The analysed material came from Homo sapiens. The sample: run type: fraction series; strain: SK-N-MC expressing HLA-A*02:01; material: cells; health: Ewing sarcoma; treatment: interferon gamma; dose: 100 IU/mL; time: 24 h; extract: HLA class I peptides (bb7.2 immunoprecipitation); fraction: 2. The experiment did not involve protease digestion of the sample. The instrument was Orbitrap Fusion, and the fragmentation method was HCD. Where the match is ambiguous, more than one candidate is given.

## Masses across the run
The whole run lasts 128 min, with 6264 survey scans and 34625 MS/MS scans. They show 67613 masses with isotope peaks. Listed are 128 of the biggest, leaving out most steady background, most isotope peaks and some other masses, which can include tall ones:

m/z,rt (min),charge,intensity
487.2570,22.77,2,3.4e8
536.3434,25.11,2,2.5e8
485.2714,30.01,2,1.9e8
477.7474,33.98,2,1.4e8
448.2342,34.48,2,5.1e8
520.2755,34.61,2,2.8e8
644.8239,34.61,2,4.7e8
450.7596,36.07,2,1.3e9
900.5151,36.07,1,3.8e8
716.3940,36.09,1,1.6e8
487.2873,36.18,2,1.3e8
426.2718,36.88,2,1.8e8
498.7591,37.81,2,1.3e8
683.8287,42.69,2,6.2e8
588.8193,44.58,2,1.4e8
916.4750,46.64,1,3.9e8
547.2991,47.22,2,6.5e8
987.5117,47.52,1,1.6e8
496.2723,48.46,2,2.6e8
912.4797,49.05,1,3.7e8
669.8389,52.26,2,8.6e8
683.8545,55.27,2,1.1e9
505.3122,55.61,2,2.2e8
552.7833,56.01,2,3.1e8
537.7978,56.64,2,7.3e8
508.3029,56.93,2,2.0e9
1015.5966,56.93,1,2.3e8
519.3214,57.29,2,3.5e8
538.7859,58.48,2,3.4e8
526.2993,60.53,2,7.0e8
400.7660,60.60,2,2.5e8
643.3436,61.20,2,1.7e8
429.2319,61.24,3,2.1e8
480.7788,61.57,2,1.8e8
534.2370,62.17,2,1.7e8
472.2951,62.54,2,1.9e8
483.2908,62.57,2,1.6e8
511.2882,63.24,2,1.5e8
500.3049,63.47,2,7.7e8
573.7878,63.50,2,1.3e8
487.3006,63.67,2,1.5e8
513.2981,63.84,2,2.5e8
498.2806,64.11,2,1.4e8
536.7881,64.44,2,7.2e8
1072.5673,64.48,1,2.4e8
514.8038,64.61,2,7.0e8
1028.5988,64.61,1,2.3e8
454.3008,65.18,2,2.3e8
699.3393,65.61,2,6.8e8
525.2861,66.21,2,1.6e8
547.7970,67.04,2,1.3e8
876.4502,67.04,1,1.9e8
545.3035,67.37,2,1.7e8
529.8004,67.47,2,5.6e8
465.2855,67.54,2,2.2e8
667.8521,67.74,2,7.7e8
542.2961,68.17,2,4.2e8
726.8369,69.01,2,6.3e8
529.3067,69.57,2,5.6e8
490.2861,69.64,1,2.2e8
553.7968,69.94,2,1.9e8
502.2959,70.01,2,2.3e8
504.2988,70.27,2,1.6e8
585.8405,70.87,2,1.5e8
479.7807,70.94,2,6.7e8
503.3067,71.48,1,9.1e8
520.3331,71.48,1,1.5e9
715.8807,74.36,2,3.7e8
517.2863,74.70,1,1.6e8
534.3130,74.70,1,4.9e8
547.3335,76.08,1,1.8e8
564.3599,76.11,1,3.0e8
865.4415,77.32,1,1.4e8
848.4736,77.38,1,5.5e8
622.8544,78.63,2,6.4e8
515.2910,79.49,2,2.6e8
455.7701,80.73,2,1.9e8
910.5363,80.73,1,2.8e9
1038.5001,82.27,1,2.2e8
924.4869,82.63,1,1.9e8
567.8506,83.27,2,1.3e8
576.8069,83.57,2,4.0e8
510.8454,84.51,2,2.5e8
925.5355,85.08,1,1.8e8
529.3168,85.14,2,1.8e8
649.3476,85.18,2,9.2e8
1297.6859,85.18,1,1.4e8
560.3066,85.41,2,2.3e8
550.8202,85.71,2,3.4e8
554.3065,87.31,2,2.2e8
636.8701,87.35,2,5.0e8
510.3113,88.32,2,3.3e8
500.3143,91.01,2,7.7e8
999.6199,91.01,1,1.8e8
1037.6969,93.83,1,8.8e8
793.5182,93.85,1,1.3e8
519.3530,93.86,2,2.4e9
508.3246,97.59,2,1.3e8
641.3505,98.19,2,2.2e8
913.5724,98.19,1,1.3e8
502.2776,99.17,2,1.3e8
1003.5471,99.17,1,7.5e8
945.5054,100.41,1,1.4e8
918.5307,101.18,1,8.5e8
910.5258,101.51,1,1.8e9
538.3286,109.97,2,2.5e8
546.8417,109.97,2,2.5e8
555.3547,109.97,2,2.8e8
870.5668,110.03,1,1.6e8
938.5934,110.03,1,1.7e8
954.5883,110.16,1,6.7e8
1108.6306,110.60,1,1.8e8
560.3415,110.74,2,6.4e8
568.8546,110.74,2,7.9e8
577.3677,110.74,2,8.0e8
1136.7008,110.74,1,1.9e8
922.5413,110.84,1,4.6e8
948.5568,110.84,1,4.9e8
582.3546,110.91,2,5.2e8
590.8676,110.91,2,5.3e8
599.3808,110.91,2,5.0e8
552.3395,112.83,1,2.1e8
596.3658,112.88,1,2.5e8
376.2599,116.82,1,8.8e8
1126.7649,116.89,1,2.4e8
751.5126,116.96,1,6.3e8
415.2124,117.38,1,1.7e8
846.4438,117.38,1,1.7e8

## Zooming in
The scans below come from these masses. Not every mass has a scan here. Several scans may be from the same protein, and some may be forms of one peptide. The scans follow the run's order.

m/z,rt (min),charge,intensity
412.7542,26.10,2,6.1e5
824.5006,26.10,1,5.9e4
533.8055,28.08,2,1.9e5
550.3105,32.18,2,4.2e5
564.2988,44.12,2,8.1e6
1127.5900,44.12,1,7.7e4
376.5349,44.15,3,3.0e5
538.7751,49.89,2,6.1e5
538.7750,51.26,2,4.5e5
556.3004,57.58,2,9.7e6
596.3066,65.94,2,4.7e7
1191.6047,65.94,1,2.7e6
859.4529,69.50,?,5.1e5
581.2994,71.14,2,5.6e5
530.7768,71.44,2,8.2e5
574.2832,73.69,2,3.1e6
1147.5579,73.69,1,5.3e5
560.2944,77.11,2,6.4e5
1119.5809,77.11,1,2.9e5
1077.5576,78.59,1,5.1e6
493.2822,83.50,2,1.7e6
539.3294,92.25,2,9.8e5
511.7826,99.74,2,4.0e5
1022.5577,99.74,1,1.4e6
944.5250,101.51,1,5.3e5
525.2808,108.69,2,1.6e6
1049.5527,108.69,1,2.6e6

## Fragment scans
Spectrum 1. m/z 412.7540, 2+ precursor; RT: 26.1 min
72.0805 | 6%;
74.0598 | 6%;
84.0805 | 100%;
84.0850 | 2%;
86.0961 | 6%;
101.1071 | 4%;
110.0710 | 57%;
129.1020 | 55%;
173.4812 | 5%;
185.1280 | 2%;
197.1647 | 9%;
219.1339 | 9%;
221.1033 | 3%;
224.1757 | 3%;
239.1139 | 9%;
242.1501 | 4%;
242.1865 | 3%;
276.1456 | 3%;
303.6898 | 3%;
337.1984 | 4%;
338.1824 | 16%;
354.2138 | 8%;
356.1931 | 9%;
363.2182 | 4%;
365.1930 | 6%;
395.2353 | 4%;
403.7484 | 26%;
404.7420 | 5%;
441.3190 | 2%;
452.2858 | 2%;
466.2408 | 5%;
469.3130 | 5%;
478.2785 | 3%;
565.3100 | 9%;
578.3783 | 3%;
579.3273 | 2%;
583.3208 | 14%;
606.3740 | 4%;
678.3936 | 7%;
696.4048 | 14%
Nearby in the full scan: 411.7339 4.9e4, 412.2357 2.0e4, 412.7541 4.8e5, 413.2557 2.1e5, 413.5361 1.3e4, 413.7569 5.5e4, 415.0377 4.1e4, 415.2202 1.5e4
Annotated peaks: y2 +TV (219.1339), y3 +H (356.1931), y6 +AGV (583.3208), y7 +L (696.4048), b2 +KL (242.1865), b5 +AGV (469.3130), b6 +H (606.3740), b6(2+) (303.6898), b7(2+) +T (354.2138), y3-H2O (338.1824), y6-H2O (565.3100), y7-H2O (678.3936), b2-H2O (224.1757), b5-NH3 (452.2858), a1 (101.1071), a5 (441.3190), a6 (578.3783), prec-H2O(2+) (403.7484), int. LA (185.1280), int. HT-H2O (221.1033), int. HT (239.1139), int. LAG (242.1501), int. AGVH (365.1930), imm V (72.0805), imm T (74.0598), imm K-NH3 (84.0805), imm L/I (86.0961), imm H (110.0710)
Rank 1: KLAGVHTV
Match probability: 0.85
Runners-up: KLNIHSI (prob. 0.10)
From: O-phosphoseryl-tRNA(Sec) selenium transferase (SEPSECS, Q9HD40)

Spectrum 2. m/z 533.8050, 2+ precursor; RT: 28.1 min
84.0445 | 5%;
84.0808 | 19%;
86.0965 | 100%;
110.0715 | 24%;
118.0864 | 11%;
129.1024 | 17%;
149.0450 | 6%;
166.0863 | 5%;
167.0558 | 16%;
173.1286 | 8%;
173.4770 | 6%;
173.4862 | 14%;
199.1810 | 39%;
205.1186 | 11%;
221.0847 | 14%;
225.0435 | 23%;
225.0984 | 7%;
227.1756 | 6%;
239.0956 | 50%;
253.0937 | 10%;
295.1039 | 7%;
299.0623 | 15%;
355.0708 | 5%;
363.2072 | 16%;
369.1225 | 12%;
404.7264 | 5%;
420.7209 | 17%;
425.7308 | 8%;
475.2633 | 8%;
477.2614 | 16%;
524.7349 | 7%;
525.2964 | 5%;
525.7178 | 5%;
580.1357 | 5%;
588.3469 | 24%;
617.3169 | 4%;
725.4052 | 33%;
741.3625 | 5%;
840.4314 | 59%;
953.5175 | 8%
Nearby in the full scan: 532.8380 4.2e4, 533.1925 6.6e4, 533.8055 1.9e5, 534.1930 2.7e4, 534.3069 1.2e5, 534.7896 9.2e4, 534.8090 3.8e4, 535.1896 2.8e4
Annotated peaks: y1 +V (118.0864), y5 (588.3469), y6 +H (725.4052), y6(2+) (363.2072), y7 +D (840.4314), y7(2+) (420.7209), y8 +I (953.5175), y8(2+) (477.2614), b2 +II (227.1756), b7(2+) (425.7308), b8(2+) +V (475.2633), a2 (199.1810), prec-NH3(2+) (525.2964), int. DH-CO (225.0984), int. DH (253.0937), imm L/I (86.0965), imm H (110.0715)
Rank 1: IIDHNRTVV
Match probability: 0.99
From: KICSTOR complex protein ITFG2 (ITFG2, Q969R8)

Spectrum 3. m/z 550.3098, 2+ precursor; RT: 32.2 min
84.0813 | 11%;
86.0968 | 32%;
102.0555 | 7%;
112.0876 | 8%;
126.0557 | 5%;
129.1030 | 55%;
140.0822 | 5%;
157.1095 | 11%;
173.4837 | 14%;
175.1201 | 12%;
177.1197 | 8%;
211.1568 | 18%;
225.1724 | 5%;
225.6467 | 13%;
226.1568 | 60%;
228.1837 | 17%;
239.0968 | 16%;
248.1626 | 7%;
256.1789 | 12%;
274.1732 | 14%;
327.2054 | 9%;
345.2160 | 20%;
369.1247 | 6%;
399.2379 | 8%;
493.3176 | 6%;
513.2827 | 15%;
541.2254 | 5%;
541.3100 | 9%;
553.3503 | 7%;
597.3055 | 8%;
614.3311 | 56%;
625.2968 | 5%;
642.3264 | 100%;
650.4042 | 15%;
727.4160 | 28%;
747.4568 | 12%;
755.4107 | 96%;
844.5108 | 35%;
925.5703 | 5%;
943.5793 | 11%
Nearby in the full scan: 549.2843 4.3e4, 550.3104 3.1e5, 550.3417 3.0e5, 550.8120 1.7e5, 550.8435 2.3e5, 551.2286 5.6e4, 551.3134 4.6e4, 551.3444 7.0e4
Annotated peaks: y2 +KT (248.1626), y3 +P (345.2160), b3 +RLE (399.2379), b4 +N (513.2827), b5 +E (642.3264), b6 +I (755.4107), y1-H2O (102.0555), y3-H2O (327.2054), b5-NH3 (625.2968), a5 (614.3311), a6 (727.4160), prec-H2O(2+) (541.3100), imm K-NH3 (84.0813), imm L/I (86.0968), imm R-NH3 (112.0876)
Rank 1: RLENEIPKT
Match probability: 0.99
From: Transcriptional regulator Kaiso (ZBTB33, Q86T24)

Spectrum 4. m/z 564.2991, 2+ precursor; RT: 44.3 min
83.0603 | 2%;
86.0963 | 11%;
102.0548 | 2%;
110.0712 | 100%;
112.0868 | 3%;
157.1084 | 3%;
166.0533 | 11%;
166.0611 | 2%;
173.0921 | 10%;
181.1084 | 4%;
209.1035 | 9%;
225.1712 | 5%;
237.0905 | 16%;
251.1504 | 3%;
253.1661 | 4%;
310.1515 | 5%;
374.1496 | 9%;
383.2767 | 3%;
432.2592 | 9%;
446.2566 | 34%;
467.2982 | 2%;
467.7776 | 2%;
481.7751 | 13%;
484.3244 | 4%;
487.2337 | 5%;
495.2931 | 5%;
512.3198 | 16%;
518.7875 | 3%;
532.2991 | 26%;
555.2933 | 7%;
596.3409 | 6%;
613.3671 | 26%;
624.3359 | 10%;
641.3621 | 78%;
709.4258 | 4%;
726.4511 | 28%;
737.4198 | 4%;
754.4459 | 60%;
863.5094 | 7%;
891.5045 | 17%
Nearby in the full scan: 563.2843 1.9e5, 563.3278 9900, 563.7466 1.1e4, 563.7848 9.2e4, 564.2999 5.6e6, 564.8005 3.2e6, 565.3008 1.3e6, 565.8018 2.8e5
Annotated peaks: y1 +M[+15.9949] (166.0533), y2 +A (237.0905), y3 +H (374.1496), y4 +I (487.2337), b3 +RLL (383.2767), b4 +E (512.3198), b5 +E (641.3621), b6 +I (754.4459), b7 +H (891.5045), b7(2+) (446.2566), b8(2+) +A (481.7751), y2-CH4SO (173.0921), y3-CH4SO (310.1515), b2-NH3 (253.1661), b4-NH3 (495.2931), b5-NH3 (624.3359), b6-NH3 (737.4198), a4 (484.3244), a5 (613.3671), a6 (726.4511), a7 (863.5094), prec-CH4SO(2+) (532.2991), prec-H2O(2+) (555.2933), int. HA-CO (181.1084), int. HA (209.1035), int. IH (251.1504), imm L/I (86.0963), imm E (102.0548), imm H (110.0712), imm R-NH3 (112.0868)
Rank 1: RLLEEIHAM[+15.9949]
Match probability: 0.99
From: Serum response factor-binding protein 1 (SRFBP1, Q8NEF9)

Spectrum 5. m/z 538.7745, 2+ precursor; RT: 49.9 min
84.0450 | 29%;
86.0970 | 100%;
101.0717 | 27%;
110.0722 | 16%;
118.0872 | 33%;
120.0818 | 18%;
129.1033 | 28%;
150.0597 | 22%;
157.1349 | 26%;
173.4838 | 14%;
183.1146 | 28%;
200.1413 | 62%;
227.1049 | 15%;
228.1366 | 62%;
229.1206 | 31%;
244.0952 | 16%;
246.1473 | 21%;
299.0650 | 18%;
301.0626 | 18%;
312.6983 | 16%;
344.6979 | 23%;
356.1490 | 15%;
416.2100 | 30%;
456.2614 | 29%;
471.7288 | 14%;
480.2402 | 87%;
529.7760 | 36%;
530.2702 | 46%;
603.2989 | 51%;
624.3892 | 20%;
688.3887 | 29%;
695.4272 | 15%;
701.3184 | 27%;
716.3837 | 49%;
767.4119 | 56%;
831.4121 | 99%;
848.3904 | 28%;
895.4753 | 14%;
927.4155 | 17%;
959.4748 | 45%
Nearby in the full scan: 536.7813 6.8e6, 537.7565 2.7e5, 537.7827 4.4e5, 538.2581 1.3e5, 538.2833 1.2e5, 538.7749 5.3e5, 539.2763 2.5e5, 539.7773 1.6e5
Annotated peaks: y1 +V (118.0872), y2 +Q (246.1473), b4 (456.2614), b5 +M[+15.9949] (603.2989), b6 +L (716.3837), b7 +D (831.4121), b7(2+) (416.2100), b8 +Q (959.4748), b8(2+) (480.2402), y2-H2O (228.1366), y2-NH3 (229.1206), b7-CH4SO (767.4119), b8-CH4SO (895.4753), b8-NH3(2+) (471.7288), a2 (157.1349), a6 (688.3887), prec-H2O(2+) (529.7760), prec-NH3(2+) (530.2702), int. DQ (244.0952), imm Q-NH3 (84.0450), imm L/I (86.0970), imm Q (101.0717)
Rank 1: ALRDM[+15.9949]LDQV
Match probability: 0.99
From: Transport and Golgi organization protein 6 homolog (TANGO6, Q9C0B7)

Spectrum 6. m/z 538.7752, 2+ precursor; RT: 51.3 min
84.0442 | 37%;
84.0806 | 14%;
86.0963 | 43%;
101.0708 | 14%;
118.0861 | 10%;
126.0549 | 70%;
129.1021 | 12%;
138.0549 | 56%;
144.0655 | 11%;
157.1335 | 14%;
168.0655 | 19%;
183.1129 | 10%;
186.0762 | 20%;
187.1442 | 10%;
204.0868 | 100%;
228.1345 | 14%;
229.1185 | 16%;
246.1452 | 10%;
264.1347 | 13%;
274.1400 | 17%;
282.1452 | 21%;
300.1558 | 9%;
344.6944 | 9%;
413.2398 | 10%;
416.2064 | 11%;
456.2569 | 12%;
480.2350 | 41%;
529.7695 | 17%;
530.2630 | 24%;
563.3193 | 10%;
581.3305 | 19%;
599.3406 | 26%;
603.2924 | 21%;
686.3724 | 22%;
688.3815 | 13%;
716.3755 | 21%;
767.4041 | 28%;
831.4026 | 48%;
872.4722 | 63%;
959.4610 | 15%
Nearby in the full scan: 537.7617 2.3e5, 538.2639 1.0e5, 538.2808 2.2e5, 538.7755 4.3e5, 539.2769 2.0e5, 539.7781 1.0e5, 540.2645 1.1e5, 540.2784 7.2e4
The same precursor as scan 5. The peaks in common include that scan's b5, b6, b7, b7(2+), b8, b8(2+), y1 and y2.
Annotated peaks: y1 +V (118.0861), y2 +Q (246.1452), b4 (456.2569), b5 +M[+15.9949] (603.2924), b6 +L (716.3755), b7 +D (831.4026), b7(2+) (416.2064), b8 +Q (959.4610), b8(2+) (480.2350), y2-H2O (228.1345), y2-NH3 (229.1185), b7-CH4SO (767.4041), a2 (157.1335), a6 (688.3815), prec-H2O(2+) (529.7695), prec-NH3(2+) (530.2630), imm Q-NH3 (84.0442), imm L/I (86.0963), imm Q (101.0708)
Rank 1: ALRDM[+15.9949]LDQV
Match probability: 0.99
From: Transport and Golgi organization protein 6 homolog (TANGO6, Q9C0B7)

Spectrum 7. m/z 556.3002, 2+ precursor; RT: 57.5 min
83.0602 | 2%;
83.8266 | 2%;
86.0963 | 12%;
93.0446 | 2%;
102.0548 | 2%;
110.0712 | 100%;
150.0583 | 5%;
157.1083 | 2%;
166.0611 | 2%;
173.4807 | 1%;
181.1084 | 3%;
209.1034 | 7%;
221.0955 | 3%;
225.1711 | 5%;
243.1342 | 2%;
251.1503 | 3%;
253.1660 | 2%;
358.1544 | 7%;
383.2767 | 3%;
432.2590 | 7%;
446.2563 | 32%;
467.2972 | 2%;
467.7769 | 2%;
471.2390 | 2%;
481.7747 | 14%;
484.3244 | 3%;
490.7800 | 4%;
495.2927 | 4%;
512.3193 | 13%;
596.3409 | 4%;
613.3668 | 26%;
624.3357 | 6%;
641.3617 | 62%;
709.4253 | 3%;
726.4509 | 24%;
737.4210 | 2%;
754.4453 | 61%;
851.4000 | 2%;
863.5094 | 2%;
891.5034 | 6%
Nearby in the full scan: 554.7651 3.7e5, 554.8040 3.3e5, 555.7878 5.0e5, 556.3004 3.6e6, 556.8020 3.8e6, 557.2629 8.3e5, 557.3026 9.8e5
Relative to scan 4, this peptide measures about 16.00 Da lighter. Recurring here: that scan's b3, b4, b5, b6, b7, b7(2+) and b8(2+). Shifted by that mass: that scan's y1 to 150.0583, y2 to 221.0955, y3 to 358.1544, y4 to 471.2390.
Annotated peaks: y1 +M (150.0583), y2 +A (221.0955), y3 +H (358.1544), y4 +I (471.2390), b3 +RLL (383.2767), b4 +E (512.3193), b5 +E (641.3617), b6 +I (754.4453), b7 +H (891.5034), b7(2+) (446.2563), b8(2+) +A (481.7747), b2-NH3 (253.1660), b4-NH3 (495.2927), b5-NH3 (624.3357), b6-NH3 (737.4210), a4 (484.3244), a5 (613.3668), a6 (726.4509), a7 (863.5094), int. HA-CO (181.1084), int. HA (209.1034), int. LE (243.1342), int. IH (251.1503), imm L/I (86.0963), imm E (102.0548), imm H (110.0712)
Rank 1: RLLEEIHAM
Match probability: 0.99
From: Serum response factor-binding protein 1 (SRFBP1, Q8NEF9)

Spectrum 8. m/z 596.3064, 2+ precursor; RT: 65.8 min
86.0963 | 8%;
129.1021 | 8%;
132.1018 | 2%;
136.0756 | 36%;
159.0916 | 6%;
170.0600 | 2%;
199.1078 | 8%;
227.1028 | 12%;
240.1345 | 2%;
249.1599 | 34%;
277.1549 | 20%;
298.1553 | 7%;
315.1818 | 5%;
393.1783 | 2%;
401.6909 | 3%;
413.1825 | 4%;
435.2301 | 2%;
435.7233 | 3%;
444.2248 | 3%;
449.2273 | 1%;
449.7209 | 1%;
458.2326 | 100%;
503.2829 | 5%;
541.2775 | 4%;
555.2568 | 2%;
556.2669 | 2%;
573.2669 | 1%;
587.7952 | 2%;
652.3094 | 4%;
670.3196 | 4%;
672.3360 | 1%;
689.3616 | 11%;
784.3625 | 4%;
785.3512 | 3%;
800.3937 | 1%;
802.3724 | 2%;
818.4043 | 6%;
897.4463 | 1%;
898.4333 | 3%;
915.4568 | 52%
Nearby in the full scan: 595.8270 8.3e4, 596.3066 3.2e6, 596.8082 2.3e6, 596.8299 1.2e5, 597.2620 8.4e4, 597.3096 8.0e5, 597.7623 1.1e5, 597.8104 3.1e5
Annotated peaks: y1 +I (132.1018), y4 +KEN (503.2829), y5 +W (689.3616), y6 +E (818.4043), y7 +P (915.4568), y7(2+) (458.2326), b2 +YL (277.1549), y5-NH3 (672.3360), y7-H2O (897.4463), y7-NH3 (898.4333), y7-H2O(2+) (449.2273), y7-NH3(2+) (449.7209), b6-NH3 (800.3937), a2 (249.1599), prec-NH3(2+) (587.7952), int. PE-CO (199.1078), int. PE (227.1028), int. WK (315.1818), int. PEW (413.1825), int. EWK (444.2248), int. PEWK (541.2775), int. EWKE (573.2669), int. PEWKE (670.3196), int. PEWKEN (784.3625), imm L/I (86.0963), imm Y (136.0756), imm W (159.0916)
Rank 1: YLPEWKENI
Match probability: 0.99
From: TRPM8 channel-associated factor 1 (TCAF1, Q9Y4C2)

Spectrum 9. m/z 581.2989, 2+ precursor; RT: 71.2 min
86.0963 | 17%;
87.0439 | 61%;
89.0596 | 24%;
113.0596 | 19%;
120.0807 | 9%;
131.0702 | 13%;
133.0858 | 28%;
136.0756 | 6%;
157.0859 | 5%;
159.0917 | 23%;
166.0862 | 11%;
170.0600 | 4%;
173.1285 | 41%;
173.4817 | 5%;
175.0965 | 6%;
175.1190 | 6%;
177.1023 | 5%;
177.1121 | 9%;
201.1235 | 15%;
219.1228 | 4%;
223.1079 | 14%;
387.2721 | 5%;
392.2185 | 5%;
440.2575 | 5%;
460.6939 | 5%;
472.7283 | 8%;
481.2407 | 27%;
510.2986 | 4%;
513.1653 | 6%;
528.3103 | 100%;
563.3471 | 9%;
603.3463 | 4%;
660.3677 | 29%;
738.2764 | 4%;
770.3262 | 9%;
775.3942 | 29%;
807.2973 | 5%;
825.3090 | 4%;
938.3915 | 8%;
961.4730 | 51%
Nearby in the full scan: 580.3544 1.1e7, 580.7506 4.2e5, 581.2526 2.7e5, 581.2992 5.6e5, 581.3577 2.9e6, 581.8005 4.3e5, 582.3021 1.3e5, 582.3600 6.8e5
Annotated peaks: y1 +R (175.1190), y3 +VL (387.2721), y5 +SE (603.3463), y6 +G (660.3677), y7 +D (775.3942), y8 +W (961.4730), y8(2+) (481.2407), b2 +SI (201.1235), y8-NH3(2+) (472.7283), a2 (173.1285), imm L/I (86.0963), imm W (159.0917)
Rank 1: SIWDGSEVLR
Match probability: 0.99
From: Protein PAT1 homolog 1 (PATL1, Q86TB9)
Further peaks fit a co-eluting peptide: YM[+15.9949]DSPQSIGF (2+), giving y1 (166.0862), y2 (223.1079), b4 (513.1653), b6 (738.2764), b7 (825.3090), b8 (938.3915)

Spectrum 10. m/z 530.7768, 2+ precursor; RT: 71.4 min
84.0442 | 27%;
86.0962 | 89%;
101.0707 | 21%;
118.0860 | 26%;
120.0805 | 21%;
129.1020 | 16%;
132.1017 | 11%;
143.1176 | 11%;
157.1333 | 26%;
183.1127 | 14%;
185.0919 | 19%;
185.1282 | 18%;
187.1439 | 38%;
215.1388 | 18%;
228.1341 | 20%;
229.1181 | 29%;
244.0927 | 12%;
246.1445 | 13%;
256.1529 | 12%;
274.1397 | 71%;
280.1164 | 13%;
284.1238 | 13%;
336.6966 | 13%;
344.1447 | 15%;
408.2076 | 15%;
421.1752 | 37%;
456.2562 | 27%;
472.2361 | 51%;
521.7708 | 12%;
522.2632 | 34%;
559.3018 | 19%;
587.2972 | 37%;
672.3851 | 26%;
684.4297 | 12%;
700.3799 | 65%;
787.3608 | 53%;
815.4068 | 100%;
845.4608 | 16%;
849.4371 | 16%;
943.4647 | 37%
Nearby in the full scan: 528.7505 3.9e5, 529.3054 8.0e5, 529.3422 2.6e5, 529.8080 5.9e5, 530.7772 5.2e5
Compared with scan 5, the neutral mass is about 16.00 Da lighter. The peaks in common include that scan's b4, y1 and y2. Shifted by that mass, divided by the ion's charge: scan 5's b5 to 587.2972, b6 to 700.3799, b7 to 815.4068, b7(2+) to 408.2076, b8 to 943.4647.
Annotated peaks: y1 +V (118.0860), y2 +Q (246.1445), b2 +AL (185.1282), b4 +RD (456.2562), b5 +M (587.2972), b6 +L (700.3799), b7 +D (815.4068), b7(2+) (408.2076), b8 +Q (943.4647), b8(2+) (472.2361), y2-H2O (228.1341), y2-NH3 (229.1181), y3-NH3 (344.1447), a2 (157.1333), a5 (559.3018), a6 (672.3851), prec-H2O(2+) (521.7708), prec-NH3(2+) (522.2632), int. DQ (244.0927), imm Q-NH3 (84.0442), imm L/I (86.0962), imm Q (101.0707)
Rank 1: ALRDMLDQV
Match probability: 0.99
From: Transport and Golgi organization protein 6 homolog (TANGO6, Q9C0B7)

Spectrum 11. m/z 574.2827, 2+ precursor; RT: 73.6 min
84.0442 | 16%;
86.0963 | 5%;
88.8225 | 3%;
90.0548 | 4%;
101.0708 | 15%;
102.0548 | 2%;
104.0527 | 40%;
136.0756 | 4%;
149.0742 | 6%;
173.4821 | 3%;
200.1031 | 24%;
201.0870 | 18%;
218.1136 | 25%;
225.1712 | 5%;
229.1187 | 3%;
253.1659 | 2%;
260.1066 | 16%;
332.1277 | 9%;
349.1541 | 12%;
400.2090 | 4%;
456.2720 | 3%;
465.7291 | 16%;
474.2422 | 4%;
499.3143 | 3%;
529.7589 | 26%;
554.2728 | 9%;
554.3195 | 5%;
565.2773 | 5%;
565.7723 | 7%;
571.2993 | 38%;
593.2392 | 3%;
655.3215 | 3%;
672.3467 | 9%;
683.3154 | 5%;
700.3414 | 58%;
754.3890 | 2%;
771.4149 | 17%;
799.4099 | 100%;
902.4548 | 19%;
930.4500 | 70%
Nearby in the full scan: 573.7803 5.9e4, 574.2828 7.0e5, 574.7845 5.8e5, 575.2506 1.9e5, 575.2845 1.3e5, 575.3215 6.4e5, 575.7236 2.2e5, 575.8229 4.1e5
Annotated peaks: y1 +A (90.0548), y2 +Q (218.1136), y3 +M (349.1541), b3 +RLW (456.2720), b4 +D (571.2993), b5 +E (700.3414), b6 +V (799.4099), b6(2+) (400.2090), b7 +M (930.4500), b7(2+) (465.7291), b8(2+) +Q (529.7589), y2-H2O (200.1031), y2-NH3 (201.0870), y3-NH3 (332.1277), b2-NH3 (253.1659), b4-NH3 (554.2728), b5-NH3 (683.3154), a5 (672.3467), a6 (771.4149), a7 (902.4548), prec-H2O(2+) (565.2773), prec-NH3(2+) (565.7723), int. EV (229.1187), int. MQ (260.1066), imm E-H2O (84.0442), imm L/I (86.0963), imm Q (101.0708), imm E (102.0548), imm M (104.0527)
Rank 1: RLWDEVMQA
Match probability: 0.99
From: TRPM8 channel-associated factor 1 (TCAF1, Q9Y4C2)

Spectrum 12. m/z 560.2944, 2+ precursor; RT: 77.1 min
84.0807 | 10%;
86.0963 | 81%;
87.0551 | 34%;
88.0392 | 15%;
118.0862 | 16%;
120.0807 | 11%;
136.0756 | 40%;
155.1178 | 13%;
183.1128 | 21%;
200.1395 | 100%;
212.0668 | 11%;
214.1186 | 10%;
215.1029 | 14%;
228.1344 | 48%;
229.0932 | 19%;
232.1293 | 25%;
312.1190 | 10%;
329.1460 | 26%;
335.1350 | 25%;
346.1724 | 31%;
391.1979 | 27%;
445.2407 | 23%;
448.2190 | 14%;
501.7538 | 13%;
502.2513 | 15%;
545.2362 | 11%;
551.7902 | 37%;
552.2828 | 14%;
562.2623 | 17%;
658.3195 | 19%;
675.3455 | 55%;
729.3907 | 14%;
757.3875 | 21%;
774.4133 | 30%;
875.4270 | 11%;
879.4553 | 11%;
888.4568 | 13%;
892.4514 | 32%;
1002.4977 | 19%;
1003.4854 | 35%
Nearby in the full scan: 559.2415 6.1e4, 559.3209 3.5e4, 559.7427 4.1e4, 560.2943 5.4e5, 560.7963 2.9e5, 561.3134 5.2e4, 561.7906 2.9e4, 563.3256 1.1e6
Annotated peaks: y1 +V (118.0862), y2 +N (232.1293), y3 +N (346.1724), y4 +V (445.2407), y7 +GNI (729.3907), y8 +Y (892.4514), b2 +NL (228.1344), b3 +Y (391.1979), b4 +G (448.2190), b5 +N (562.2623), b6 +I (675.3455), b7 +V (774.4133), b8 +N (888.4568), b9 +N (1002.4977), y2-H2O (214.1186), y2-NH3 (215.1029), y3-NH3 (329.1460), y8-NH3 (875.4270), b5-NH3 (545.2362), b6-NH3 (658.3195), b7-NH3 (757.3875), a1 (87.0551), a2 (200.1395), int. NN (229.0932), int. YGN (335.1350), imm L/I (86.0963), imm Y (136.0756)
Rank 1: NLYGNIVNNV
Match probability: 0.99
From: Isocitrate dehydrogenase [NAD] subunit gamma, mitochondrial (IDH3G, P51553)

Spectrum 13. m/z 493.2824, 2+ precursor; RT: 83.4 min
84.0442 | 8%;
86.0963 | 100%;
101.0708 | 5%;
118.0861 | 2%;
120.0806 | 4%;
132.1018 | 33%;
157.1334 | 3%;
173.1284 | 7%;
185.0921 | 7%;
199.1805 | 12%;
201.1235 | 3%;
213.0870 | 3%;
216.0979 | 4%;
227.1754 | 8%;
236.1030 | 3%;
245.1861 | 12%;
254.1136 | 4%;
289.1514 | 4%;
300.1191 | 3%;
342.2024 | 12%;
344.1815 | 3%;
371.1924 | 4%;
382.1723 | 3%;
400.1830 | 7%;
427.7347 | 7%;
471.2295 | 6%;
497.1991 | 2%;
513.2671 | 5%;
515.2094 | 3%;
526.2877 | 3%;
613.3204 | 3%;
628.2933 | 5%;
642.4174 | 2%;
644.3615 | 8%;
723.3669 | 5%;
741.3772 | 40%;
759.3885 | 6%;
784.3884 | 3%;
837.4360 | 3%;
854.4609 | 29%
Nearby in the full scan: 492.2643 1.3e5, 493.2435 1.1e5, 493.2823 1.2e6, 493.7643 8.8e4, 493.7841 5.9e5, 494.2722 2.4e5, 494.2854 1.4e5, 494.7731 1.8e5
Annotated peaks: y1 +L (132.1018), y2 +L (245.1861), y6 (644.3615), y7 +D (759.3885), b2 +IL (227.1754), b3 +D (342.2024), b5 +PS (526.2877), b6 +S (613.3204), b7 +Q (741.3772), b8 +L (854.4609), b7-H2O (723.3669), b8-NH3 (837.4360), a2 (199.1805), int. PS (185.0921), int. DP (213.0870), int. SQ (216.0979), int. DPS (300.1191), int. PSSQ (400.1830), int. PSSQL (513.2671), imm Q-NH3 (84.0442), imm L/I (86.0963), imm Q (101.0708)
Rank 1: ILDPSSQLL
Match probability: 0.95
From: Erythropoietin receptor (EPOR, P19235)

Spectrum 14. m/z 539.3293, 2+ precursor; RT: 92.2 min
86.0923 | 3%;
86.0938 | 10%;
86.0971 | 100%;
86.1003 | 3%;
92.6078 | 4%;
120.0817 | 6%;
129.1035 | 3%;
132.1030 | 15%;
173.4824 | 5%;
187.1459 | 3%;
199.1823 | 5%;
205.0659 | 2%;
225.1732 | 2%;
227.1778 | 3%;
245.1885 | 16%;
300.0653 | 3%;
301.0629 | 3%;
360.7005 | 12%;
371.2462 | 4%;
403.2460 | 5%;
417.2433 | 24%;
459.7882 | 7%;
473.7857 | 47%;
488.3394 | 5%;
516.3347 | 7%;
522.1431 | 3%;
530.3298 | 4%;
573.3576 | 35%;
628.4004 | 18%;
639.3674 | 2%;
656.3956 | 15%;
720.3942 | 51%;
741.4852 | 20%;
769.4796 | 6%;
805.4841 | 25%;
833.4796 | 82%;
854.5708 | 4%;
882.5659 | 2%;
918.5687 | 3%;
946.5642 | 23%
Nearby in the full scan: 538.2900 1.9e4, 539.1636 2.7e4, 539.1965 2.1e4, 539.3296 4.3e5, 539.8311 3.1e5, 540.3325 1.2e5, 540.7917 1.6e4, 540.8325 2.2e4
Annotated peaks: y1 +I (132.1030), y2 +L (245.1885), b4 (516.3347), b5 +G (573.3576), b6 +M[+15.9949] (720.3942), b6(2+) (360.7005), b7 +I (833.4796), b7(2+) (417.2433), b8 +L (946.5642), b8(2+) (473.7857), y2-H2O (227.1778), b6-CH4SO (656.3956), b7-CH4SO (769.4796), b8-CH4SO (882.5659), a4 (488.3394), a7 (805.4841), a8 (918.5687), prec-H2O(2+) (530.3298), int. GM[+15.9949] (205.0659), imm L/I (86.0971), imm F (120.0817)
Rank 1: RLFVGM[+15.9949]ILI
Match probability: 0.99
From: V-type proton ATPase 16 kDa proteolipid subunit c (ATP6V0C, P27449)

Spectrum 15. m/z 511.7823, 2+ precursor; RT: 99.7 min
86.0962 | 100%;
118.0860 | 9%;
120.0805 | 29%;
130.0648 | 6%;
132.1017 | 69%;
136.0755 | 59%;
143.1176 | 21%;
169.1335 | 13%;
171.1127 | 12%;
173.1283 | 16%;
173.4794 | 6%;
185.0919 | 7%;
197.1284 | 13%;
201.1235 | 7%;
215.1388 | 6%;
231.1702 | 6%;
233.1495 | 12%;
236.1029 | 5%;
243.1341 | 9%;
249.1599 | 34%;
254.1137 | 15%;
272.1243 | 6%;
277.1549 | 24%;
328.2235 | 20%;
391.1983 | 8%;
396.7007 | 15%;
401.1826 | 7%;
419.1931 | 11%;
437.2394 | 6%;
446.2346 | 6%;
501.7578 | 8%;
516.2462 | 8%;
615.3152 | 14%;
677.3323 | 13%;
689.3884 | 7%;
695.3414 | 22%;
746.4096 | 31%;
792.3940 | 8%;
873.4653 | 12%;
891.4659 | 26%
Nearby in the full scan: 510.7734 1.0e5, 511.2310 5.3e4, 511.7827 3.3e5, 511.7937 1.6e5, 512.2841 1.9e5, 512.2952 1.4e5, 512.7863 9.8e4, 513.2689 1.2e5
Annotated peaks: y1 +L (132.1017), y2 +V (231.1702), y3 +P (328.2235), y7 (746.4096), b2 +YL (277.1549), b6 (695.3414), b7 +P (792.3940), b8 +V (891.4659), b6-H2O (677.3323), a2 (249.1599), int. PV-CO (169.1335), int. PS (185.0919), int. PV (197.1284), int. PSS-H2O (254.1137), int. PSS (272.1243), int. PSSF (419.1931), int. PSSFP (516.2462), int. PSSFPV (615.3152), imm L/I (86.0962), imm F (120.0805), imm Y (136.0755)
Rank 1: YLPSSFPVL
Match probability: 0.99
From: Acyl-CoA dehydrogenase family member 10 (ACAD10, Q6JQN1)

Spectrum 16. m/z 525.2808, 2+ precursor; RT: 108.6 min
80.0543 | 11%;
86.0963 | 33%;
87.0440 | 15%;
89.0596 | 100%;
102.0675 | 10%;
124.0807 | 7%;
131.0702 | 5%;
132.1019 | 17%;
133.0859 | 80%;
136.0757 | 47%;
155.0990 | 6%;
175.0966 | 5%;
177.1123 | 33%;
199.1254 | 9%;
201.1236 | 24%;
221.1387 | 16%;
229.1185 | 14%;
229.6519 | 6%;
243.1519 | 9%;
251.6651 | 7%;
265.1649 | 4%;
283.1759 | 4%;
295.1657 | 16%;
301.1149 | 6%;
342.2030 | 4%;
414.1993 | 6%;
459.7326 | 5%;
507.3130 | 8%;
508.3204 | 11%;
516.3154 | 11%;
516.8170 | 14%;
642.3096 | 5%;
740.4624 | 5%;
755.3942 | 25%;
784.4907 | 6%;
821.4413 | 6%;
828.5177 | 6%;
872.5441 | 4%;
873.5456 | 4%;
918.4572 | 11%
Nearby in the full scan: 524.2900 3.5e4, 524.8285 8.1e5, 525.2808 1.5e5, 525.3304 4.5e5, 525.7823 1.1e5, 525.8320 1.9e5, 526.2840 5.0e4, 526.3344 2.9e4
Annotated peaks: y1 +L (132.1019), y2 +Y (295.1657), y7 (821.4413), b2 +DL (229.1185), b3 +L (342.2030), b6 +GEN (642.3096), b7 +I (755.3942), b8 +Y (918.4572), a2 (201.1236), int. GEN (301.1149), int. LGEN (414.1993), imm L/I (86.0963), imm Y (136.0757)
Rank 1: DLLGENIYL
Match probability: 0.85
Runners-up: DLPGASTLYI (prob. 0.05); VTTPENLYL (prob. 0.05)
From: GPI alpha-1,2-mannosyltransferase 3 (PIGB, Q92521)

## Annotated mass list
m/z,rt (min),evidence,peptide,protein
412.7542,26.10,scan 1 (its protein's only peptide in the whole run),KLAGVHTV,SEPSECS (rests on one peptide)
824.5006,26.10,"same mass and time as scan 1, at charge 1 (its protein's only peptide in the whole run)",KLAGVHTV,SEPSECS (rests on one peptide)
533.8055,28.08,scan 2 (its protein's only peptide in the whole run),IIDHNRTVV,ITFG2 (rests on one peptide)
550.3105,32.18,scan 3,RLENEIPKT,ZBTB33
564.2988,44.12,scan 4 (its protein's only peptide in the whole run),RLLEEIHAM[+15.9949],SRFBP1 (rests on one peptide)
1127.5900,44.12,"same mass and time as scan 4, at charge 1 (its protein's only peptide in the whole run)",RLLEEIHAM[+15.9949],SRFBP1 (rests on one peptide)
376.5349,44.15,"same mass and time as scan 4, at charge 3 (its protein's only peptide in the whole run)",RLLEEIHAM[+15.9949],SRFBP1 (rests on one peptide)
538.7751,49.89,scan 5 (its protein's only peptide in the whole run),ALRDM[+15.9949]LDQV,TANGO6 (rests on one peptide)
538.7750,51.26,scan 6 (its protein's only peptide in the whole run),ALRDM[+15.9949]LDQV,TANGO6 (rests on one peptide)
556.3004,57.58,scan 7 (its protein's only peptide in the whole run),RLLEEIHAM,SRFBP1 (rests on one peptide)
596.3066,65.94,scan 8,YLPEWKENI,TCAF1
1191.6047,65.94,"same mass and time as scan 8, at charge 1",YLPEWKENI,TCAF1
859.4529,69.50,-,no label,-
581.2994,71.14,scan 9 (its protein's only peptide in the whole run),SIWDGSEVLR,PATL1 (rests on one peptide)
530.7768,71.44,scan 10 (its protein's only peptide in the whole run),ALRDMLDQV,TANGO6 (rests on one peptide)
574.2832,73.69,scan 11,RLWDEVMQA,TCAF1
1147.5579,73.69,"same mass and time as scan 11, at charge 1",RLWDEVMQA,TCAF1
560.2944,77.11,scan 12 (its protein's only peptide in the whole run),NLYGNIVNNV,IDH3G (rests on one peptide)
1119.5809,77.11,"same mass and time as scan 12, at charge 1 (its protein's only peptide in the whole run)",NLYGNIVNNV,IDH3G (rests on one peptide)
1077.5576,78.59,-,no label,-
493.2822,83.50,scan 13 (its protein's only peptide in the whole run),ILDPSSQLL,EPOR (rests on one peptide)
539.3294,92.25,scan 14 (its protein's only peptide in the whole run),RLFVGM[+15.9949]ILI,ATP6V0C (rests on one peptide)
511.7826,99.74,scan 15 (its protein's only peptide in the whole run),YLPSSFPVL,ACAD10 (rests on one peptide)
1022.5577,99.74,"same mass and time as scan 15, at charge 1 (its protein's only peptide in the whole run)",YLPSSFPVL,ACAD10 (rests on one peptide)
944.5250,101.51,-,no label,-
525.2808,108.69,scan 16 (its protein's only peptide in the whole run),DLLGENIYL,PIGB (rests on one peptide)
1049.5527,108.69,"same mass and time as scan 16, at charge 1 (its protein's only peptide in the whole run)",DLLGENIYL,PIGB (rests on one peptide)

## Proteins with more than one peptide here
- Scans 8 and 11: 2 peptides of TRPM8 channel-associated factor 1 (TCAF1, Q9Y4C2). These scans cover residues 689-697 and 902-910 of its 921 residues.